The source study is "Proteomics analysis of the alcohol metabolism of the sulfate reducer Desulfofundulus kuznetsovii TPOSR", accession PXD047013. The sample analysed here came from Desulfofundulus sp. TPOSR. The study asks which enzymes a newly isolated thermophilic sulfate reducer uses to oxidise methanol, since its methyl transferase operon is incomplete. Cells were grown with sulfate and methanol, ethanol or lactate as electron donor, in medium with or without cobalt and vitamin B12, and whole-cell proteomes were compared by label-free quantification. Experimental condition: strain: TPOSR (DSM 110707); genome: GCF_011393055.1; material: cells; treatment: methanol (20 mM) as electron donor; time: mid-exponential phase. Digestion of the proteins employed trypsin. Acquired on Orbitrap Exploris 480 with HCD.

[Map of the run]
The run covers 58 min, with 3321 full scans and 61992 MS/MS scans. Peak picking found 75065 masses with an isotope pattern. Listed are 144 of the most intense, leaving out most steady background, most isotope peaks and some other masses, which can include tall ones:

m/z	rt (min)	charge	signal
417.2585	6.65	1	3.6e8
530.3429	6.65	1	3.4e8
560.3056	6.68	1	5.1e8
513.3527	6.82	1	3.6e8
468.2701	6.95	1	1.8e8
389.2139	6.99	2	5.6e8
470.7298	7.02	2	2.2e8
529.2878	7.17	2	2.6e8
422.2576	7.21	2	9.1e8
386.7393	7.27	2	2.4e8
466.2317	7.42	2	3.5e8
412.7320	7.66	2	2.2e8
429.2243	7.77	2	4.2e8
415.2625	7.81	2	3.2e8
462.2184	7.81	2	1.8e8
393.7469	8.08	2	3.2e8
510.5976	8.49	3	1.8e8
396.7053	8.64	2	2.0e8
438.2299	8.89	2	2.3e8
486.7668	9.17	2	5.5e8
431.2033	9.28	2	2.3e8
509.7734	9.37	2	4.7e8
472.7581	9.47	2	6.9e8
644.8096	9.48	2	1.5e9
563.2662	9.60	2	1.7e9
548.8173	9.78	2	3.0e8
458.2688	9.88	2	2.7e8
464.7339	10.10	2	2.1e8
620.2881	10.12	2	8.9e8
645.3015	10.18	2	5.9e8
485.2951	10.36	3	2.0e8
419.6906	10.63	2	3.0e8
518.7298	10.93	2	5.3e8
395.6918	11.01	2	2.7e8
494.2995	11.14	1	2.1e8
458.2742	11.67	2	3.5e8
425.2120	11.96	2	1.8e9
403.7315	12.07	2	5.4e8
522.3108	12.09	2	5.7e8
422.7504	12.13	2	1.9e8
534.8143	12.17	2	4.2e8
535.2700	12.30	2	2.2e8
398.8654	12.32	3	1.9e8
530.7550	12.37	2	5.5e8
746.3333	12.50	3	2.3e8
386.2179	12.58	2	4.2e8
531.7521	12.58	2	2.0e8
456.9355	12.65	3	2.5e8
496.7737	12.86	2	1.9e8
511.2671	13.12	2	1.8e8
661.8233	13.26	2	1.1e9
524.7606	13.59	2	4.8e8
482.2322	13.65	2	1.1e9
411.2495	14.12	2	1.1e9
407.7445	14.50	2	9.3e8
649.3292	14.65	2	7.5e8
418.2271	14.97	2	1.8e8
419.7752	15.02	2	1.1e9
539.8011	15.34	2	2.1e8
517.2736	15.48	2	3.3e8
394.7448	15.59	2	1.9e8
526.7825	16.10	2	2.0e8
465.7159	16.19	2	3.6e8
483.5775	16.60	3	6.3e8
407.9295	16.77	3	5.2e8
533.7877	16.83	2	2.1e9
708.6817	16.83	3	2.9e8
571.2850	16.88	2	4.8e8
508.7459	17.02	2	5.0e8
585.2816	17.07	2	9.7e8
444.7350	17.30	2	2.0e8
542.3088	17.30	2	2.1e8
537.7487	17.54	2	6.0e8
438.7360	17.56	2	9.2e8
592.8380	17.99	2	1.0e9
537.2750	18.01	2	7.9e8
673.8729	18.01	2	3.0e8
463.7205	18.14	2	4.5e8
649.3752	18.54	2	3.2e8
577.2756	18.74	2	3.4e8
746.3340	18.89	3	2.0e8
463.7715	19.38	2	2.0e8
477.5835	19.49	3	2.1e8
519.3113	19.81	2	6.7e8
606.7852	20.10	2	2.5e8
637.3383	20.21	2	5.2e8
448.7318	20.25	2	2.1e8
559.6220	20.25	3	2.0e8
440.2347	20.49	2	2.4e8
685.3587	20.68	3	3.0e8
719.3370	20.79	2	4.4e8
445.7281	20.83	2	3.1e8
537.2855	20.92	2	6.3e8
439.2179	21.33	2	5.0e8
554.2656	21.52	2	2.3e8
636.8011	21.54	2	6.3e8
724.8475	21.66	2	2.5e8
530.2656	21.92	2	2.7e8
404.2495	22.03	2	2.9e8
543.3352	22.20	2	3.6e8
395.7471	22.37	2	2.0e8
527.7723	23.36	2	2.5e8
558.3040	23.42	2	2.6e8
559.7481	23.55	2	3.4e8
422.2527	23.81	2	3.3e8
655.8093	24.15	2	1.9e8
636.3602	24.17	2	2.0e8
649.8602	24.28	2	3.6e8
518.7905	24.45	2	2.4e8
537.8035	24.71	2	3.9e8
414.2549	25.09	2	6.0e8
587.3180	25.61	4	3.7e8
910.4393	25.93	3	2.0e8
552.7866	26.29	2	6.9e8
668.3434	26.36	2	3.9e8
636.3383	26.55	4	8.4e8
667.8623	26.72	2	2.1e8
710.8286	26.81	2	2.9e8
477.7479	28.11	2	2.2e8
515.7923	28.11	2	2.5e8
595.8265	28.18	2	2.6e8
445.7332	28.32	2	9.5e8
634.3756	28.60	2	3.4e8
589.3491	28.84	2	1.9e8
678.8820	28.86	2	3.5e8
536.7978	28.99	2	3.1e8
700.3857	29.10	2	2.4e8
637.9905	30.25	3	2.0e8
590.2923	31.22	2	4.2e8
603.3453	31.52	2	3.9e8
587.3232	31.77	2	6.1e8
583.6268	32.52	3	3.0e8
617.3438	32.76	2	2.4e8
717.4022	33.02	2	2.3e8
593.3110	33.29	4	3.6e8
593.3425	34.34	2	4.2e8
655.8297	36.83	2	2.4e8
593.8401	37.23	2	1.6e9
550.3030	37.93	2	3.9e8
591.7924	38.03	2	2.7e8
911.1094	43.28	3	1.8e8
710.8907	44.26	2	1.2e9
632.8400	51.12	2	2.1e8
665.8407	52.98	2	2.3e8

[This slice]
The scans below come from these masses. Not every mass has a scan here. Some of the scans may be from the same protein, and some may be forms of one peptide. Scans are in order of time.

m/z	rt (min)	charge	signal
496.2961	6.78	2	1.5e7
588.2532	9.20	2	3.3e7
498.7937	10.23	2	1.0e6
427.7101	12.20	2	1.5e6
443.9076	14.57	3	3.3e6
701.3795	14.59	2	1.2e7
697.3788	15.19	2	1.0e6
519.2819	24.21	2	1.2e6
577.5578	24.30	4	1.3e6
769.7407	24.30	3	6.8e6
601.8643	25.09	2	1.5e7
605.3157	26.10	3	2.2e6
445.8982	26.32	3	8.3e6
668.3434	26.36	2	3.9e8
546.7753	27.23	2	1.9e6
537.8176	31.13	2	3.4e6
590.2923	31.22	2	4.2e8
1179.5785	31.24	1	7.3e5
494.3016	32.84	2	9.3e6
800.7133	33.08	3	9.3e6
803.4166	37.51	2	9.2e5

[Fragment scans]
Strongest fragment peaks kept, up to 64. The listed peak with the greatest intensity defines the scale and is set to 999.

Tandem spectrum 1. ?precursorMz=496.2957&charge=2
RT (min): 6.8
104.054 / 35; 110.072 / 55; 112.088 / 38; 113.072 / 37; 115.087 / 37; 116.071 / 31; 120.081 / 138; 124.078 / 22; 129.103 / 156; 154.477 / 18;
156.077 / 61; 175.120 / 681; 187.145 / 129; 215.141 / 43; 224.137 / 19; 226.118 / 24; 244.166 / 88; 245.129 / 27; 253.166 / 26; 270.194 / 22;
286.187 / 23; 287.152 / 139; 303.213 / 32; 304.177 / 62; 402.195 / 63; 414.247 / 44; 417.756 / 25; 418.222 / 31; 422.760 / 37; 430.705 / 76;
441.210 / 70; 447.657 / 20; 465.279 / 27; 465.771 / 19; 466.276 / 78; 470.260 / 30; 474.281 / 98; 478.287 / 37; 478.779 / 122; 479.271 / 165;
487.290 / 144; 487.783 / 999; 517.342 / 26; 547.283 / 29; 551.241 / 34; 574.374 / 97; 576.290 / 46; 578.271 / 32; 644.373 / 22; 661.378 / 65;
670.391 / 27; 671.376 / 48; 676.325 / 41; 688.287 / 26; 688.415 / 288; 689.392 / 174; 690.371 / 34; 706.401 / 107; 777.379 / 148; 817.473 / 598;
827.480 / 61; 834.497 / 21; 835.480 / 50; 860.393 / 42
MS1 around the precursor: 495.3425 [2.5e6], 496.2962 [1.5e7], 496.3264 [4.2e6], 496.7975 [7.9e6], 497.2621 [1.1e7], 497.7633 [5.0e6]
Best hit: FRNGTIKR, 0.95
Source protein: Dissimilatory adenylylsulfate reductase beta subunit (SAMN02745219_03057, A0A1M6L4Y0, Desulfofundulus thermosubterraneus)
Ion assignments: y1 175.120, y2 303.213, y4 517.342, y5 574.374, y6 688.415, y7++ 422.760, b2 304.177, b3 418.222, b5 576.290, b7 817.473, y2-NH3 286.187, y6-H2O 670.391, y7-NH3 827.480, y7-NH3++ 414.247, b2-NH3 287.152, b6-H2O 671.376, parent-H2O++ 487.290, parent-NH3++ 487.783, int. TI-CO 187.145, int. TI 215.141, imm(R-NH3) 112.088, imm(F) 120.081

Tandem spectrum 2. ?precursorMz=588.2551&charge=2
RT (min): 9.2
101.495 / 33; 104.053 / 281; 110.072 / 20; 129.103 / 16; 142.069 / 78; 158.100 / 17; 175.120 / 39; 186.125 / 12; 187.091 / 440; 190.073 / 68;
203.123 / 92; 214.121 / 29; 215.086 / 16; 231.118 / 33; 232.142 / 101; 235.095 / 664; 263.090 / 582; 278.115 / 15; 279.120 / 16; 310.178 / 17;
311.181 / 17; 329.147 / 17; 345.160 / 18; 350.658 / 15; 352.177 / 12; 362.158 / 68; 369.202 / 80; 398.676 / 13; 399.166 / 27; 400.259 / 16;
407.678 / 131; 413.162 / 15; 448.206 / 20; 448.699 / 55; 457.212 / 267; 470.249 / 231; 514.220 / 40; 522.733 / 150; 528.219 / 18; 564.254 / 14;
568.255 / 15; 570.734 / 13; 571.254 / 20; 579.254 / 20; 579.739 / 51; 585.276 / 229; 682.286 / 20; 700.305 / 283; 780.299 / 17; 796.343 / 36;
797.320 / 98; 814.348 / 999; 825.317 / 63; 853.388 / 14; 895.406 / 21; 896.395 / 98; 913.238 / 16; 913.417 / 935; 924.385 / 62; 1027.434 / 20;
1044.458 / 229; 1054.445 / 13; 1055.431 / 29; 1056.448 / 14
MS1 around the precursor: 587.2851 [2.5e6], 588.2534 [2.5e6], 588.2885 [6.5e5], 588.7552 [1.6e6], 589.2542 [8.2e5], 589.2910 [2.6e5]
Best hit: MMVNDDTHGR, 0.99
Source protein: NADH-quinone oxidoreductase subunit E (SAMN02745219_03255, A0A1M6LVU2, Desulfofundulus thermosubterraneus)
Ion assignments: y1 175.120, y2 232.142, y3 369.202, y4 470.249, y5 585.276, y6 700.305, y6++ 350.658, y7 814.348, y7++ 407.678, y8 913.417, y8++ 457.212, y9 1044.458, y9++ 522.733, b2 263.090, b3 362.158, y3-NH3 352.177, y5-NH3 568.255, y7-H2O 796.343, y7-NH3 797.320, y7-H2O++ 398.676, y7-NH3++ 399.166, y8-H2O 895.406, y8-NH3 896.395, y8-H2O++ 448.206, y8-NH3++ 448.699, y9-NH3 1027.434, y9-NH3++ 514.220, a2 235.095, parent-NH3++ 579.739, int. VN-CO 186.125, int. MV-CO 203.123, int. VN 214.121, int. MV 231.118, int. VND 329.147, int. MVN 345.160, imm(M) 104.053, imm(H) 110.072

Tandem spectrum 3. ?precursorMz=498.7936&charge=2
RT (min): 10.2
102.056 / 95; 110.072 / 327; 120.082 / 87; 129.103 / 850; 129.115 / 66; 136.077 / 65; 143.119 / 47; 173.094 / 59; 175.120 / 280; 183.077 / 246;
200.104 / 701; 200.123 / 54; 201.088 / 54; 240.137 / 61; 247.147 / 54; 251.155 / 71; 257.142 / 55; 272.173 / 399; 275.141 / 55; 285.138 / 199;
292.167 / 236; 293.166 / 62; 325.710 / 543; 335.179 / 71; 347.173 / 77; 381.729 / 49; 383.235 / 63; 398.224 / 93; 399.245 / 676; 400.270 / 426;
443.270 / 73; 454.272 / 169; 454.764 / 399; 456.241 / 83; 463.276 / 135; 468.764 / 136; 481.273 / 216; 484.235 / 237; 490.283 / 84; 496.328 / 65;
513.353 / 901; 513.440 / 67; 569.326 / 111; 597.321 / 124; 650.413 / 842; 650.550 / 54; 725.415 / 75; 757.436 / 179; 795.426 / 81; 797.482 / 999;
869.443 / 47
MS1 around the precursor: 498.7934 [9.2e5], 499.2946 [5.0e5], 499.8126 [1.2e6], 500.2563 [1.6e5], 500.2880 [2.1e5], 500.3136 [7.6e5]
Best hit: AQFHLKPR, 0.99
Source protein: NADH-quinone oxidoreductase subunit E (SAMN02745219_03255, A0A1M6LVU2, Desulfofundulus thermosubterraneus)
Ion assignments: y1 175.120, y2 272.173, y3 400.270, y4 513.353, y5 650.413, y5++ 325.710, y6 797.482, y6++ 399.245, y7++ 463.276, b2 200.104, b3 347.173, b4 484.235, b5 597.321, b6 725.415, y4-NH3 496.328, y7-NH3++ 454.764, b2-NH3 183.077, a4 456.241, a5 569.326, parent-NH3++ 490.283, int. FH-CO 257.142, int. FH 285.138, int. FHL 398.224, imm(H) 110.072, imm(F) 120.082, imm(R) 129.115

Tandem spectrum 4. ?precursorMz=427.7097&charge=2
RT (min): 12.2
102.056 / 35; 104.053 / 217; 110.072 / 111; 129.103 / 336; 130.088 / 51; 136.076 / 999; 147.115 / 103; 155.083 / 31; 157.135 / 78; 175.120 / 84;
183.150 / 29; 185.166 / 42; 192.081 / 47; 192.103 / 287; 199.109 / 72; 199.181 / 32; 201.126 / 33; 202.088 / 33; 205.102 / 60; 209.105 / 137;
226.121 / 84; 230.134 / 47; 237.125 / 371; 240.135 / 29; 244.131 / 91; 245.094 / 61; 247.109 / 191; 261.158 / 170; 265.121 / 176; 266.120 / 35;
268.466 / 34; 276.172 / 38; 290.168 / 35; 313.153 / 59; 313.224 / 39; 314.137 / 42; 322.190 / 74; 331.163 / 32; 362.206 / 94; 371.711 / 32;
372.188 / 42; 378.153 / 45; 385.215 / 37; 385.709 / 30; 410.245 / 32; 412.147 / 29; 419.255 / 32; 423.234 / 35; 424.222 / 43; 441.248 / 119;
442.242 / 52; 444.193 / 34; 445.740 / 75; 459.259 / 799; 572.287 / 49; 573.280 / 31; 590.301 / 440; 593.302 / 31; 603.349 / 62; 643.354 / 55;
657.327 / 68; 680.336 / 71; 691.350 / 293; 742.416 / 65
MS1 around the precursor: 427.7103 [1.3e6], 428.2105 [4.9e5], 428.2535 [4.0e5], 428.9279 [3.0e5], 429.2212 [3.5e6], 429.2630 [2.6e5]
Best hit: YTMPTNK, 0.99
Source protein: Spore coat protein JC (SAMN02745219_02250, A0A1M6I8S5, Desulfofundulus thermosubterraneus)
Ion assignments: y1 147.115, y2 261.158, y3 362.206, y4 459.259, y4++ 230.134, y5 590.301, y6 691.350, b2 265.121, y1-H2O 129.103, y1-NH3 130.088, y2-NH3 244.131, y4-H2O 441.248, y5-H2O 572.287, y5-NH3 573.280, b2-H2O 247.109, b3-H2O 378.153, a2 237.125, int. PT 199.109, int. PTN 313.153, int. MPTN 444.193, imm(M) 104.053, imm(Y) 136.076

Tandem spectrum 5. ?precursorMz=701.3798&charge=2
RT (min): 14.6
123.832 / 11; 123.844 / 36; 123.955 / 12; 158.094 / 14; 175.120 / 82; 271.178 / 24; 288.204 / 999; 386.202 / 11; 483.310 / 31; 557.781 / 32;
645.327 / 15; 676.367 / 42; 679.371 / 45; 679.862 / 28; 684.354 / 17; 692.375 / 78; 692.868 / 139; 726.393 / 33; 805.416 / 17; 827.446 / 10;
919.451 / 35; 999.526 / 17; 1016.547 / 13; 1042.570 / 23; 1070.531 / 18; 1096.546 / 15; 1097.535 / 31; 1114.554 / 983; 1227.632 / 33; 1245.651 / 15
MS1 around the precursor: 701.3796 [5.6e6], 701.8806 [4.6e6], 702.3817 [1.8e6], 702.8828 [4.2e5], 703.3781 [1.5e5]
Best hit: LGVGRNETTADLR, 0.99
Source protein: NADH-quinone oxidoreductase subunit E (SAMN02745219_03255, A0A1M6LVU2, Desulfofundulus thermosubterraneus)
Ion assignments: y1 175.120, y2 288.204, y6 676.367, y7 805.416, y8 919.451, b5 483.310, b7 726.393, b8 827.446, b10 999.526, b11 1114.554, b11++ 557.781, b12 1227.632, y1-NH3 158.094, y2-NH3 271.178, y3-NH3 386.202, b11-H2O 1096.546, b11-NH3 1097.535, parent-H2O++ 692.375, parent-NH3++ 692.868

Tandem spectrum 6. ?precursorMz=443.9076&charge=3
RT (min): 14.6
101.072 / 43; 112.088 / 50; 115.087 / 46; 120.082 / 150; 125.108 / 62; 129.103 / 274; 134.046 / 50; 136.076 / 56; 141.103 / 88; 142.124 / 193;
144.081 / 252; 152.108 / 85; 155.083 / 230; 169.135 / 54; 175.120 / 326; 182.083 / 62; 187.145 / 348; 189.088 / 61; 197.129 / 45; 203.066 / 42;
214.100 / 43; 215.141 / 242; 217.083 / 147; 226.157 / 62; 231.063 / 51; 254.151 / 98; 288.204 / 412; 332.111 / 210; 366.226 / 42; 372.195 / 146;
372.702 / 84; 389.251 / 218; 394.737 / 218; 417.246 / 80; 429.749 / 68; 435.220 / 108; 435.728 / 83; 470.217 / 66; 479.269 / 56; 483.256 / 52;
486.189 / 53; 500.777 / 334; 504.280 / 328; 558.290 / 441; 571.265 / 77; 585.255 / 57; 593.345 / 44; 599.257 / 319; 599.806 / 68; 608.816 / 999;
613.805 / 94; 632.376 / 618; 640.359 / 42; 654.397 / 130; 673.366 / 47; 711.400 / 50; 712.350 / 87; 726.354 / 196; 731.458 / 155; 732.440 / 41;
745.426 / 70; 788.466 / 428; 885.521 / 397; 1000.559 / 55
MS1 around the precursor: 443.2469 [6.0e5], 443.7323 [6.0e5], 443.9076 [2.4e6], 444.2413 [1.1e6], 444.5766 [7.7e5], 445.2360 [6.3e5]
Best hit: LTDDPGVKDTLR, 0.99
Source protein: Spore coat protein JC (SAMN02745219_02250, A0A1M6I8S5, Desulfofundulus thermosubterraneus)
Ion assignments: y1 175.120, y2 288.204, y3 389.251, y4 504.280, y5 632.376, y6++ 366.226, y7 788.466, y7++ 394.737, y8 885.521, y9++ 500.777, y10++ 558.290, y11++ 608.816, b2 215.141, y11-H2O++ 599.806, b2-H2O 197.129, a2 187.145, int. PG 155.083, int. TD-CO 189.088, int. DD-CO 203.066, int. TD 217.083, int. DD 231.063, int. PGV 254.151, int. TDD 332.111, imm(R-NH3) 112.088

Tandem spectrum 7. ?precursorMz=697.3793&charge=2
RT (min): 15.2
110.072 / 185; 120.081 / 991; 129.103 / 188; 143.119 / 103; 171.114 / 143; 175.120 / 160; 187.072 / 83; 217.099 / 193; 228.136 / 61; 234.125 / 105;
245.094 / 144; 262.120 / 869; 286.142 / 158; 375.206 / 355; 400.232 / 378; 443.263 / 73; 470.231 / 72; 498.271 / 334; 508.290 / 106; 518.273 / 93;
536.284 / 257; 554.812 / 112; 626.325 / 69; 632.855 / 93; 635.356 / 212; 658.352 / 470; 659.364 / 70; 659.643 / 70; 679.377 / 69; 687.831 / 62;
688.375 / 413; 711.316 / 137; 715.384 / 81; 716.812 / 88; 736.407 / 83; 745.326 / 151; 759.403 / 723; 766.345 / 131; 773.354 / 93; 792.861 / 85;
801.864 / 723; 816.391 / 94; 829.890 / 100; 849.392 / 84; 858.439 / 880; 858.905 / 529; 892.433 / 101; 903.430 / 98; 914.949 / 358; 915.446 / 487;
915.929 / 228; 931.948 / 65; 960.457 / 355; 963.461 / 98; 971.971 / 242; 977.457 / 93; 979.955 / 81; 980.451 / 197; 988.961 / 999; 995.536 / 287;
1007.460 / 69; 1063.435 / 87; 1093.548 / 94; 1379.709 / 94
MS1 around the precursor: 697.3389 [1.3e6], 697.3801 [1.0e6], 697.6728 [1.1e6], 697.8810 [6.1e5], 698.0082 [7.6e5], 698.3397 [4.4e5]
Best hit: EGVLHVTPSPTTR, 0.99
Source protein: Endonuclease, Uma2 family (Restriction endonuclease fold) (SAMN02745219_02073, A0A1M6HPV7, Desulfofundulus thermosubterraneus)
Ion assignments: y1 175.120, y6 658.352, y7 759.403, y9 995.536, y9++ 498.271, y10++ 554.812, y12++ 632.855, b2 187.072, b3 286.142, b5 536.284, b6 635.356, b7 736.407, b5-H2O 518.273, a5 508.290, parent-H2O++ 688.375, imm(H) 110.072

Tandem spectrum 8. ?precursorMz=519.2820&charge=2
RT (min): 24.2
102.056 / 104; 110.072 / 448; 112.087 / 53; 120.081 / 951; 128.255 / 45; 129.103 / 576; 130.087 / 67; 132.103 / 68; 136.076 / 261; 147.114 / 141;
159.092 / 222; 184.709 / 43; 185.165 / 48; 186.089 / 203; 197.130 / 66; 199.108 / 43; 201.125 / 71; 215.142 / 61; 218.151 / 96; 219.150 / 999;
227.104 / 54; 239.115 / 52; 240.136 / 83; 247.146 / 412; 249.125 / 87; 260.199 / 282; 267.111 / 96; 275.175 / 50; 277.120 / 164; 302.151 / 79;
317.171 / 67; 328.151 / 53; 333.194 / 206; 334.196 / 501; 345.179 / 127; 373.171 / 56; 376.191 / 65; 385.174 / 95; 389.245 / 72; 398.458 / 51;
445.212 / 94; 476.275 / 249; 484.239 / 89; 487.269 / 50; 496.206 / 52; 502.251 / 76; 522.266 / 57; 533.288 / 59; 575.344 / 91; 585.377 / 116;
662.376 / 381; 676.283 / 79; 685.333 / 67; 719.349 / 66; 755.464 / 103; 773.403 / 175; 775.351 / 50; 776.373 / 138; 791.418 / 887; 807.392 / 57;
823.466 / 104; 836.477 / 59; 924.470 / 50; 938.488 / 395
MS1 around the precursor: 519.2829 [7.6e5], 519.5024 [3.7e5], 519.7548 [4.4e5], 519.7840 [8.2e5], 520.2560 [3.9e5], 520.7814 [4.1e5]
Best hit: VFESVSEKL, 0.99
Source protein: NADH-quinone oxidoreductase subunit E (SAMN02745219_03255, A0A1M6LVU2, Desulfofundulus thermosubterraneus)
Ion assignments: y1 132.103, y2 260.199, y3 389.245, y4 476.275, y5 575.344, y6 662.376, y7 791.418, y8 938.488, b2 247.146, b3 376.191, y7-H2O 773.403, b4-H2O 445.212, a2 219.150, int. FE-CO 249.125, int. FE 277.120, int. SEK 345.179, imm(E) 102.056, imm(F) 120.081

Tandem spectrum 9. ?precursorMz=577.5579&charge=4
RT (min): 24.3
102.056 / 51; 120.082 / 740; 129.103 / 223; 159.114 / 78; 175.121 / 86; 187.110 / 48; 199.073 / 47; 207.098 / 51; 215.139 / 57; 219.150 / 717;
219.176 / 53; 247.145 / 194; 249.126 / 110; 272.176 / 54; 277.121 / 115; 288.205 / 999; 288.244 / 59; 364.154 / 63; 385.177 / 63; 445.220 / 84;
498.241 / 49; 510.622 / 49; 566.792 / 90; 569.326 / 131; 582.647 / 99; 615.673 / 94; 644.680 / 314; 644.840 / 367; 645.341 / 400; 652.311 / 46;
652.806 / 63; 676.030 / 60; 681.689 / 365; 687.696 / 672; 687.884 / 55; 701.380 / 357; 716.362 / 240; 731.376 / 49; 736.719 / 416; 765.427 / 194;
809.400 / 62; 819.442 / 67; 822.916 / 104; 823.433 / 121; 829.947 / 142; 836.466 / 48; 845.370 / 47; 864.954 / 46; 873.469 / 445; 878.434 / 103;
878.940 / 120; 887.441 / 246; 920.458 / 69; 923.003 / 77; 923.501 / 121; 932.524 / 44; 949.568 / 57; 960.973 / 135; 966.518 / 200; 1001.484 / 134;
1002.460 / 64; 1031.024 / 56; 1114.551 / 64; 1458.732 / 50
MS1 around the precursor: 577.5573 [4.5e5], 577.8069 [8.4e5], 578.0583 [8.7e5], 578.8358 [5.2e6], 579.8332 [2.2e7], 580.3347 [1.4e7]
Best hit: VFESVSEKLGVGRNETTADLR, 0.99
Source protein: NADH-quinone oxidoreductase subunit E (SAMN02745219_03255, A0A1M6LVU2, Desulfofundulus thermosubterraneus)
Ion assignments: y1 175.121, y2 288.205, y10++ 566.792, y12++ 644.840, y13++ 701.380, y14++ 765.427, y14+++ 510.622, y15++ 829.947, y16++ 873.469, y16+++ 582.647, y17++ 923.003, y17+++ 615.673, y18++ 966.518, y18+++ 644.680, y19+++ 687.696, y20+++ 736.719, b2 247.145, y16-NH3++ 864.954, b8-NH3++ 445.220, a2 219.150, int. SV-CO 159.114, int. SV 187.110, int. FE-CO 249.126, int. FE 277.121, int. FES 364.154, imm(E) 102.056, imm(F) 120.082, y12++ iso1 645.341, y17++ iso1 923.501

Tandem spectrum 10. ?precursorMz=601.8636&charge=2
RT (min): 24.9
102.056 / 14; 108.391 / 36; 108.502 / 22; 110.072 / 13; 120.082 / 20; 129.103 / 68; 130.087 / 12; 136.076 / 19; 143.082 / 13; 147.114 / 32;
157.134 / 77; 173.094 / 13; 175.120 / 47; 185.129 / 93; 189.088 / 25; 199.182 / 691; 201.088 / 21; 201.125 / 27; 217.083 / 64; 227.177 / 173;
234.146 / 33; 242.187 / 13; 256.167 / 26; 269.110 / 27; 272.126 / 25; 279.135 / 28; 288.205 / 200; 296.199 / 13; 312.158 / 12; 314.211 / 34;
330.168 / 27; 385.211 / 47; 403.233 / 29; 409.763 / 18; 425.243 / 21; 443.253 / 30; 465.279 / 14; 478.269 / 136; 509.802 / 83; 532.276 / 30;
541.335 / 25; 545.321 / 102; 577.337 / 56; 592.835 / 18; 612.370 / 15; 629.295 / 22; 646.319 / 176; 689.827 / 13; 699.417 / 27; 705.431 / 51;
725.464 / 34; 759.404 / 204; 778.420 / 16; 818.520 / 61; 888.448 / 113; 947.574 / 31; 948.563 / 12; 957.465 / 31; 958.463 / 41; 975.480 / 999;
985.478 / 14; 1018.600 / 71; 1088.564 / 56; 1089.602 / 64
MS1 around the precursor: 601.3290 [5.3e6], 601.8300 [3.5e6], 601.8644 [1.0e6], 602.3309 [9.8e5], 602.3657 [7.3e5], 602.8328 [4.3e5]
Best hit: IAAELKVPFSK, 0.99
Source protein: NADH-quinone oxidoreductase subunit E (SAMN02745219_03255, A0A1M6LVU2, Desulfofundulus thermosubterraneus)
Ion assignments: y1 147.114, y2 234.146, y4 478.269, y5 577.337, y6 705.431, y7 818.520, y7++ 409.763, y9 1018.600, y9++ 509.802, y10++ 545.321, b2 185.129, b3 256.167, b4 385.211, b7 725.464, y1-H2O 129.103, y1-NH3 130.087, y8-H2O++ 465.279, a2 157.134, int. AAE 272.126, imm(E) 102.056, imm(F) 120.082
Looks chimeric with: LISEINEDLR/2 at m/z 601.33, with y1 175.120, b2 227.177, y2 288.205, b3 314.211, y3 403.233, b4 443.253, y4 532.276, y5 646.319, y6 759.404, y7 888.448, y8 975.480, y9 1088.564

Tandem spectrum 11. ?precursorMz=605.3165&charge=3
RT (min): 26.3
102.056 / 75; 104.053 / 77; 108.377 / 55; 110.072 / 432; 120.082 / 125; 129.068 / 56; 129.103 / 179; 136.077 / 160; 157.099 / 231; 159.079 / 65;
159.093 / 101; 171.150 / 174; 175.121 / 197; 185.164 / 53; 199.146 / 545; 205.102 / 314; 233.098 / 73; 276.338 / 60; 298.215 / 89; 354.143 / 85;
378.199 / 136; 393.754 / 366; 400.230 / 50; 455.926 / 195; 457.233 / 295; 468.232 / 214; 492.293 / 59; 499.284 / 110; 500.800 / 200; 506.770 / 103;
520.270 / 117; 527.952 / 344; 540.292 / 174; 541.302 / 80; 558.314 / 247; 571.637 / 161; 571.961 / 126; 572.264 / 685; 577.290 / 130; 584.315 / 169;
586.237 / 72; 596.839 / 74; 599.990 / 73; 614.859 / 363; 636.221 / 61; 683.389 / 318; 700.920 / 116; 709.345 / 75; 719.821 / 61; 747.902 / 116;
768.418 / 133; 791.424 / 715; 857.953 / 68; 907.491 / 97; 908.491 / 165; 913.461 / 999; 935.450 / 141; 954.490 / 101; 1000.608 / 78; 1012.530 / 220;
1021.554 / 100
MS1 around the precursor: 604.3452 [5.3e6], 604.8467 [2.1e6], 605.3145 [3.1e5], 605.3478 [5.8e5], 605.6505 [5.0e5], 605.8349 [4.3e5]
Best hit: TMSEHIDVDVSGVLRR, 0.99
Source protein: (2R)-sulfolactate sulfo-lyase subunit beta (SAMN02745219_00775, A0A1M6CVZ7, Desulfofundulus thermosubterraneus)
Ion assignments: y1 175.121, y7++ 393.754, y9 1000.608, y9++ 500.800, y10++ 558.314, y11++ 614.859, y12++ 683.389, y13++ 747.902, y14++ 791.424, y14+++ 527.952, y15+++ 571.637, b2 233.098, b5 586.237, y9-NH3++ 492.293, a2 205.102, int. SEH 354.143, imm(E) 102.056, imm(M) 104.053, imm(H) 110.072

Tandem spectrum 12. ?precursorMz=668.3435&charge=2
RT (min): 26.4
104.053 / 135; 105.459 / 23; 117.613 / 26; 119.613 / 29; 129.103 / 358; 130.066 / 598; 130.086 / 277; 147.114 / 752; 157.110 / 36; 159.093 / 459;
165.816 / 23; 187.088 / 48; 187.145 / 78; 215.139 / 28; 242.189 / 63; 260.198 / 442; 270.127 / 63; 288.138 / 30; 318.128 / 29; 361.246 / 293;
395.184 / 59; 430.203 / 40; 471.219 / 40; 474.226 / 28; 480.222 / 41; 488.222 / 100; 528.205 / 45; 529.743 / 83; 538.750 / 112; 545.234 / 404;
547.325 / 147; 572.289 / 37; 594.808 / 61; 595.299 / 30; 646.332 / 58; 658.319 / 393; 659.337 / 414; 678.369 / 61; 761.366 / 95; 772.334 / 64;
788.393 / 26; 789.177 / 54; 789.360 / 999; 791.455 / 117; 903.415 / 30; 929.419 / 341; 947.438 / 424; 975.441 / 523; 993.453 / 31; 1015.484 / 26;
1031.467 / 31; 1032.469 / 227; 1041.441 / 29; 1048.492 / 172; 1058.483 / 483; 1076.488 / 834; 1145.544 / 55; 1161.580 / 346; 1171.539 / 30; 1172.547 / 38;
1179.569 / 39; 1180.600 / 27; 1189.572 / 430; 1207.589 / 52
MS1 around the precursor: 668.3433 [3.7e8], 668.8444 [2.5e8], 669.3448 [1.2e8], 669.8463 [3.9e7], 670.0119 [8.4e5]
Best hit: RGSEDIMWTIK, 0.99
Source protein: Dissimilatory adenylylsulfate reductase beta subunit (SAMN02745219_03057, A0A1M6L4Y0, Desulfofundulus thermosubterraneus)
Ion assignments: y1 147.114, y2 260.198, y3 361.246, y4 547.325, y5 678.369, y6 791.455, y10 1179.569, b4 430.203, b5 545.234, b6 658.319, b7 789.360, b7++ 395.184, b8 975.441, b8++ 488.222, b9 1076.488, b9++ 538.750, b10 1189.572, y1-H2O 129.103, y1-NH3 130.086, y2-H2O 242.189, b5-NH3 528.205, b7-NH3 772.334, b9-H2O 1058.483, b9-H2O++ 529.743, b10-NH3 1172.547, a7 761.366, a9 1048.492, a10 1161.580, parent-H2O++ 659.337, int. TI-CO 187.145, int. TI 215.139, int. WT-H2O 270.127, int. WT 288.138, int. MW 318.128, imm(M) 104.053, imm(W) 159.093

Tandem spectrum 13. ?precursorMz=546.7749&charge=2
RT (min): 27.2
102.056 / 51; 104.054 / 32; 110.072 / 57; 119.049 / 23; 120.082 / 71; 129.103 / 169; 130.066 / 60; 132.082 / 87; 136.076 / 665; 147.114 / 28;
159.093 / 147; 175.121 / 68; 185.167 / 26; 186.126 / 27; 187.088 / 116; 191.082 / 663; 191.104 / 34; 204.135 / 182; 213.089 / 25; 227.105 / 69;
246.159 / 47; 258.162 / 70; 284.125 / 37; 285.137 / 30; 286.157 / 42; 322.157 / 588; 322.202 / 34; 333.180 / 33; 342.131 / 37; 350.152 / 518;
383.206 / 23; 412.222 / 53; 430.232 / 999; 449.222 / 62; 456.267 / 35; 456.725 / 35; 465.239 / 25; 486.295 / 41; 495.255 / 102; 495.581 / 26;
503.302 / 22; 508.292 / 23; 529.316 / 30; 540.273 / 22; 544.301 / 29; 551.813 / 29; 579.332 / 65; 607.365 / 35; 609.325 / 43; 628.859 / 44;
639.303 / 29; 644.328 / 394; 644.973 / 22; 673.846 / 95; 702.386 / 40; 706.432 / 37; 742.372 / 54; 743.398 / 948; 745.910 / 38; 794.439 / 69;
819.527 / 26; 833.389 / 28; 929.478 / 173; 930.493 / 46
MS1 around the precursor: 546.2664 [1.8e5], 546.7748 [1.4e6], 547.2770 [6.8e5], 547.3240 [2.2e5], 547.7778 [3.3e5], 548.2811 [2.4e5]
Best hit: YWVVDPEGK, 0.99
Source protein: Endonuclease, Uma2 family (Restriction endonuclease fold) (SAMN02745219_02073, A0A1M6HPV7, Desulfofundulus thermosubterraneus)
Ion assignments: y1 147.114, y2 204.135, y3 333.180, y4 430.232, y6 644.328, y7 743.398, y8 929.478, y8++ 465.239, b2 350.152, b3 449.222, y1-H2O 129.103, y2-H2O 186.126, y4-H2O 412.222, y8-NH3++ 456.725, a2 322.157, int. DP 213.089, int. PE 227.105, int. WV-CO 258.162, int. PEG 284.125, int. WV 286.157, int. DPE 342.131, imm(E) 102.056, imm(Y) 136.076, imm(W) 159.093

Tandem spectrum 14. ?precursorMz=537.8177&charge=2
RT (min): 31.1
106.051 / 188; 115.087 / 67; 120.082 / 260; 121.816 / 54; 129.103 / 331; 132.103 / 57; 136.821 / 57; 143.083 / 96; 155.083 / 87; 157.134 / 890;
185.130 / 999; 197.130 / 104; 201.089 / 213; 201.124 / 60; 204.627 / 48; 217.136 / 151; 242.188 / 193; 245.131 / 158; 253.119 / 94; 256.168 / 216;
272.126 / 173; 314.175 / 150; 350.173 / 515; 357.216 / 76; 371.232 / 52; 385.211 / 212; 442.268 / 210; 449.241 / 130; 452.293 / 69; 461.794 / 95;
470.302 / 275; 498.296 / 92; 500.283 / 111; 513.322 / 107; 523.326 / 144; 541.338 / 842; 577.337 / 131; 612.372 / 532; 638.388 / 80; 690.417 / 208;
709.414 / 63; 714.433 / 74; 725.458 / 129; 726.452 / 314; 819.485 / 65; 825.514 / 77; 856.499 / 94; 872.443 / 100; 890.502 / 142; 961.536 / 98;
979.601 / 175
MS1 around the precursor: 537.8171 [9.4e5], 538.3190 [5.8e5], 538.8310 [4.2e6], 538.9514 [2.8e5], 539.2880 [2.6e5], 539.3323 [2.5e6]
Compared with scan 10, this peptide measures about 128.09 Da lighter. Shared peaks include scan 10's b2, b3, b4 and b7. Moved by the same mass: that scan's y2 to 106.051 (y1 here), y4 to 350.173 (y3 here), y5 to 449.241 (y4 here), y6 to 577.337 (y5 here), y7 to 690.417 (y6 here).
Best hit: IAAELKVPFS, 0.99
Source protein: NADH-quinone oxidoreductase subunit E (SAMN02745219_03255, A0A1M6LVU2, Desulfofundulus thermosubterraneus)
Ion assignments: y1 106.051, y2 253.119, y3 350.173, y4 449.241, y5 577.337, y6 690.417, y8 890.502, y9 961.536, b2 185.130, b3 256.168, b4 385.211, b5 498.296, b7 725.458, a2 157.134, a4 357.216, a5 470.302, int. AA-CO 115.087, int. AA 143.083, int. VP 197.130, int. AE 201.089, int. PF-CO 217.136, int. LK 242.188, int. PF 245.131, int. AAE 272.126, int. AEL 314.175, int. ELK 371.232, int. AELK 442.268, imm(F) 120.082

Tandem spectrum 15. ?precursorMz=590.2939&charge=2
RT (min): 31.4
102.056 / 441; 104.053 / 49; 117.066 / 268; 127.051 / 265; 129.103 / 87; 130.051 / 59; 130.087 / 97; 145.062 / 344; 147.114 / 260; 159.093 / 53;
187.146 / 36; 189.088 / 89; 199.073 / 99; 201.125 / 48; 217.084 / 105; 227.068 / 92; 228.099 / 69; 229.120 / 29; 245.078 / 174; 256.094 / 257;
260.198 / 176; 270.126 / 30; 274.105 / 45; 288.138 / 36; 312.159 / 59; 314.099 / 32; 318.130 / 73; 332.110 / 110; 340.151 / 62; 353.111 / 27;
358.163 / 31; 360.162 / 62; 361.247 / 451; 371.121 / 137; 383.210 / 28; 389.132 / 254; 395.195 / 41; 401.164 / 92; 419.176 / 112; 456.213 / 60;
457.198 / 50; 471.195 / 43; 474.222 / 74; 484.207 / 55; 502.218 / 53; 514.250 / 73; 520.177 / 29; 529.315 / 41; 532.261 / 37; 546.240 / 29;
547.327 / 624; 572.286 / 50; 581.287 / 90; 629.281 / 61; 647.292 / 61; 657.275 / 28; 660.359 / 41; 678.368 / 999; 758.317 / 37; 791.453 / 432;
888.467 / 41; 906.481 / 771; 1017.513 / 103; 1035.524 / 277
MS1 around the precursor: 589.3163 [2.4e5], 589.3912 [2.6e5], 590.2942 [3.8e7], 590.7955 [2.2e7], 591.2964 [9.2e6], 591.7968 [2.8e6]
Against scan 12, this peptide measures about 156.10 Da lighter. Recurring here: that scan's y1, y2, y3, y4, y5 and y6. Moved by the same mass: that scan's b4 to 274.105 (b3 here), b5 to 389.132 (b4 here), b6 to 502.218 (b5 here).
Best hit: GSEDIMWTIK, 0.99
Source protein: Dissimilatory adenylylsulfate reductase beta subunit (SAMN02745219_03057, A0A1M6L4Y0, Desulfofundulus thermosubterraneus)
Ion assignments: y1 147.114, y2 260.198, y3 361.247, y4 547.327, y5 678.368, y6 791.453, y7 906.481, y8 1035.524, b2 145.062, b3 274.105, b4 389.132, b5 502.218, y1-H2O 129.103, y1-NH3 130.087, y4-H2O 529.315, y5-H2O 660.359, y7-H2O 888.467, y8-H2O 1017.513, b2-H2O 127.051, b3-H2O 256.094, b4-H2O 371.121, b5-H2O 484.207, a2 117.066, a5 474.222, parent-H2O++ 581.287, int. SE-CO 189.088, int. SE-H2O 199.073, int. DI-CO 201.125, int. SE 217.084, int. ED-H2O 227.068, int. DI 229.120, int. ED 245.078, int. WT-H2O 270.126, int. WT 288.138, int. SED-H2O 314.099, int. MW 318.130, int. SED 332.110, int. EDI-H2O 340.151, int. EDI 358.163, int. DIM 360.162, int. MWT-H2O 401.164, int. MWT 419.176, int. IMWT 532.261, int. DIMW 546.240, imm(E) 102.056, imm(M) 104.053, imm(W) 159.093

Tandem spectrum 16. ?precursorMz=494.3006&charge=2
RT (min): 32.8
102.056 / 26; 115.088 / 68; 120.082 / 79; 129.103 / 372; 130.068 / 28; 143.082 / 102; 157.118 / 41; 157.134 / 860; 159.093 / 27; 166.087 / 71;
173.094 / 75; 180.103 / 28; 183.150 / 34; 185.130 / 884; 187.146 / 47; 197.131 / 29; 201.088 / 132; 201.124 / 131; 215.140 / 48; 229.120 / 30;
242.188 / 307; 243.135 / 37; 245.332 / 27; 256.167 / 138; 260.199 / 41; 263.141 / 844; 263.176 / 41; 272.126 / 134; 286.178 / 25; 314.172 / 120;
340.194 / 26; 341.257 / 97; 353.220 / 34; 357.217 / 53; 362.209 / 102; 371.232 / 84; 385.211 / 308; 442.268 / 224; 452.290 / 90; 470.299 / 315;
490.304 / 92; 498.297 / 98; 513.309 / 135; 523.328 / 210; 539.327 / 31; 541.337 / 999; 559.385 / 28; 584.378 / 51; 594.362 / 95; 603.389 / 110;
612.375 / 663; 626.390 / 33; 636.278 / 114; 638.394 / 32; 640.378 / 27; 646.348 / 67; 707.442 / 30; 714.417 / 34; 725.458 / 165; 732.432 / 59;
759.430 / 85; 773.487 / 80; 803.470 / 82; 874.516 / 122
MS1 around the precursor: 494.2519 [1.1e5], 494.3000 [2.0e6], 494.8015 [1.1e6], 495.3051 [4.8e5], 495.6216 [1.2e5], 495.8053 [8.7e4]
Relative to scan 14, this peptide measures about 87.03 Da lighter. Shared peaks include that scan's b2, b3, b4, b5 and b7. Moved by the same mass: that scan's y2 to 166.087 (y1 here), y3 to 263.141 (y2 here), y4 to 362.209 (y3 here), y5 to 490.304 (y4 here), y6 to 603.389 (y5 here).
Best hit: IAAELKVPF, 0.99
Source protein: NADH-quinone oxidoreductase subunit E (SAMN02745219_03255, A0A1M6LVU2, Desulfofundulus thermosubterraneus)
Ion assignments: y1 166.087, y2 263.141, y3 362.209, y4 490.304, y5 603.389, y6 732.432, y7 803.470, b2 185.130, b3 256.167, b4 385.211, b5 498.297, b6 626.390, b7 725.458, y6-H2O 714.417, b7-H2O 707.442, a2 157.134, a4 357.217, a5 470.299, int. AA-CO 115.088, int. AA 143.082, int. AE-CO 173.094, int. VP 197.131, int. AE 201.088, int. EL-CO 215.140, int. LK 242.188, int. EL 243.135, int. AAE 272.126, int. AEL 314.172, int. LKV 341.257, int. ELK-H2O 353.220, int. ELK 371.232, int. AELK 442.268, imm(E) 102.056, imm(F) 120.082

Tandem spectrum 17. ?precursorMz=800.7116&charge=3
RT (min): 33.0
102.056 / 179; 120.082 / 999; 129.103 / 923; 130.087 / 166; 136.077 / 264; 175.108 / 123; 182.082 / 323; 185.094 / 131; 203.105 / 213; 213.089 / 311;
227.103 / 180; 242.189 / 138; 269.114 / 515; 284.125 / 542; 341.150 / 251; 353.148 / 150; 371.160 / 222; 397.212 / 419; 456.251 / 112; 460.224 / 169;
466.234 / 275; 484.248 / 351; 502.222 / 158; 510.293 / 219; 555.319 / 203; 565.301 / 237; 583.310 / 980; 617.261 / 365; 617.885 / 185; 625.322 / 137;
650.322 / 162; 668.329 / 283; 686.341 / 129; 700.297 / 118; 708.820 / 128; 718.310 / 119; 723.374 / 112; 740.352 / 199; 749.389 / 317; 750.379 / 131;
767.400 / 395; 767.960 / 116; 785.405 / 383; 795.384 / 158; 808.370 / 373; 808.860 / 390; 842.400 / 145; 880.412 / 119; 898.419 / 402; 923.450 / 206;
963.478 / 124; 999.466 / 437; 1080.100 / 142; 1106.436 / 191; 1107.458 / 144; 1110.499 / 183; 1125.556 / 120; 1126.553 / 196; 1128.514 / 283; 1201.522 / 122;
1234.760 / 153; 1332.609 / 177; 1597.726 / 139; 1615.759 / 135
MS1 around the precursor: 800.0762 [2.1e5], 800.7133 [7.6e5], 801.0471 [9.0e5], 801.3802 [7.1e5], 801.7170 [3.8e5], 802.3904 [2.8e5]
Best hit: TTPEGSIVPDAGFETGTDDLKSY, 0.99
Source protein: Dissimilatory adenylylsulfate reductase beta subunit (SAMN02745219_03057, A0A1M6L4Y0, Desulfofundulus thermosubterraneus)
Ion assignments: y1 182.082, y2 269.114, y3 397.212, y4 510.293, y5 625.322, y6 740.352, y8 898.419, y9 999.466, y10 1128.514, y12 1332.609, y15++ 808.370, b2 203.105, b7 686.341, b8 785.405, b12 1125.556, y8-H2O 880.412, y10-H2O 1110.499, y15-H2O 1597.726, b2-H2O 185.094, b7-H2O 668.329, b8-H2O 767.400, a2 175.108, int. PD 213.089, int. PE 227.103, int. LK 242.189, int. PEG 284.125, int. PDAG 341.150, int. PEGS 371.160, int. PEGSIV 583.310, int. PDAGFE 617.261, imm(E) 102.056, imm(F) 120.082, imm(Y) 136.077

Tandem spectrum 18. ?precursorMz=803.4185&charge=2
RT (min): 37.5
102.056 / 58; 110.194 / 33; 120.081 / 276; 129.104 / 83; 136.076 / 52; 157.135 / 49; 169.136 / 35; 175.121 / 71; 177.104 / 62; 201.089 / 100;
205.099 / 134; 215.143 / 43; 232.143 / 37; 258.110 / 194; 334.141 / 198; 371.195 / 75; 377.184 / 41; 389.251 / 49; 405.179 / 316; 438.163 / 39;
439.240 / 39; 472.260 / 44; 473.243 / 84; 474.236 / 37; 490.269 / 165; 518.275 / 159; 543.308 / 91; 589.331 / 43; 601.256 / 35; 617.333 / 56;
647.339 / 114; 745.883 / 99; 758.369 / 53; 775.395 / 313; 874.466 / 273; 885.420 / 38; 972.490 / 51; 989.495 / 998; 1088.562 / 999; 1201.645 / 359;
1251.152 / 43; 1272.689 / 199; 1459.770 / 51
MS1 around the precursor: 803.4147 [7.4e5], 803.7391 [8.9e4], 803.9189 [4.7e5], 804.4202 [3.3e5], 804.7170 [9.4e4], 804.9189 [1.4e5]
Best hit: FGEALVDVQEELTR, 0.99
Source protein: Spore coat protein JC (SAMN02745219_02250, A0A1M6I8S5, Desulfofundulus thermosubterraneus)
Ion assignments: y1 175.121, y3 389.251, y5 647.339, y6 775.395, y7 874.466, y8 989.495, y9 1088.562, y10 1201.645, y11 1272.689, b2 205.099, b3 334.141, b4 405.179, b6 617.333, y6-NH3 758.369, a2 177.104, a4 377.184, int. EA 201.089, int. QE 258.110, int. GEAL 371.195, imm(E) 102.056, imm(F) 120.081

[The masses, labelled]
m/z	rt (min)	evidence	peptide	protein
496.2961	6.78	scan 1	FRNGTIKR	Dissimilatory adenylylsulfate reductase beta subunit (A0A1M6L4Y0)
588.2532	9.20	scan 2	MMVNDDTHGR	NADH-quinone oxidoreductase subunit E (A0A1M6LVU2)
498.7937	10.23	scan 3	AQFHLKPR	NADH-quinone oxidoreductase subunit E (A0A1M6LVU2)
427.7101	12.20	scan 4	YTMPTNK	Spore coat protein JC (A0A1M6I8S5)
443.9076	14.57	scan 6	LTDDPGVKDTLR	Spore coat protein JC (A0A1M6I8S5)
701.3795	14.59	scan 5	LGVGRNETTADLR	NADH-quinone oxidoreductase subunit E (A0A1M6LVU2)
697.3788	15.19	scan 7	EGVLHVTPSPTTR	Endonuclease, Uma2 family (Restriction endonuclease fold) (A0A1M6HPV7)
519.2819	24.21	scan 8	VFESVSEKL	NADH-quinone oxidoreductase subunit E (A0A1M6LVU2)
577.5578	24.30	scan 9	VFESVSEKLGVGRNETTADLR	NADH-quinone oxidoreductase subunit E (A0A1M6LVU2)
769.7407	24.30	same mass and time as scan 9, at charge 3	VFESVSEKLGVGRNETTADLR	NADH-quinone oxidoreductase subunit E (A0A1M6LVU2)
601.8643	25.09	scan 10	IAAELKVPFSK	NADH-quinone oxidoreductase subunit E (A0A1M6LVU2)
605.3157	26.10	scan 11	TMSEHIDVDVSGVLRR	(2R)-sulfolactate sulfo-lyase subunit beta (A0A1M6CVZ7)
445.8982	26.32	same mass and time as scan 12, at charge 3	RGSEDIMWTIK	Dissimilatory adenylylsulfate reductase beta subunit (A0A1M6L4Y0)
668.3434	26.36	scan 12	RGSEDIMWTIK	Dissimilatory adenylylsulfate reductase beta subunit (A0A1M6L4Y0)
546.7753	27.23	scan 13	YWVVDPEGK	Endonuclease, Uma2 family (Restriction endonuclease fold) (A0A1M6HPV7)
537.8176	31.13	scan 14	IAAELKVPFS	NADH-quinone oxidoreductase subunit E (A0A1M6LVU2)
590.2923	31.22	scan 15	GSEDIMWTIK	Dissimilatory adenylylsulfate reductase beta subunit (A0A1M6L4Y0)
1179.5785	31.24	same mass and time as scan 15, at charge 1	GSEDIMWTIK	Dissimilatory adenylylsulfate reductase beta subunit (A0A1M6L4Y0)
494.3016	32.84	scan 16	IAAELKVPF	NADH-quinone oxidoreductase subunit E (A0A1M6LVU2)
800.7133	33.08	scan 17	TTPEGSIVPDAGFETGTDDLKSY	Dissimilatory adenylylsulfate reductase beta subunit (A0A1M6L4Y0)
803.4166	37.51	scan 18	FGEALVDVQEELTR	Spore coat protein JC (A0A1M6I8S5)

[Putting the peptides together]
- Scans 1, 12, 15 and 17: 4 peptides of Dissimilatory adenylylsulfate reductase beta subunit (SAMN02745219_03057, A0A1M6L4Y0, Desulfofundulus thermosubterraneus). These scans cover residues 81-99 and 106-128 of its 146 residues.
- Scans 2, 3, 5, 8, 9, 10, 14 and 16: 8 peptides of NADH-quinone oxidoreductase subunit E (SAMN02745219_03255, A0A1M6LVU2, Desulfofundulus thermosubterraneus). These scans cover residues 53-63, 72-79, 100-120 and 138-147 of its 161 residues.
- Scans 4, 6 and 18: 3 peptides of Spore coat protein JC (SAMN02745219_02250, A0A1M6I8S5, Desulfofundulus thermosubterraneus). These scans cover residues 47-53, 149-160 and 173-186 of its 190 residues.
- Scans 7 and 13: 2 peptides of Endonuclease, Uma2 family (Restriction endonuclease fold) (SAMN02745219_02073, A0A1M6HPV7, Desulfofundulus thermosubterraneus). These scans cover residues 32-44 and 138-146 of its 187 residues.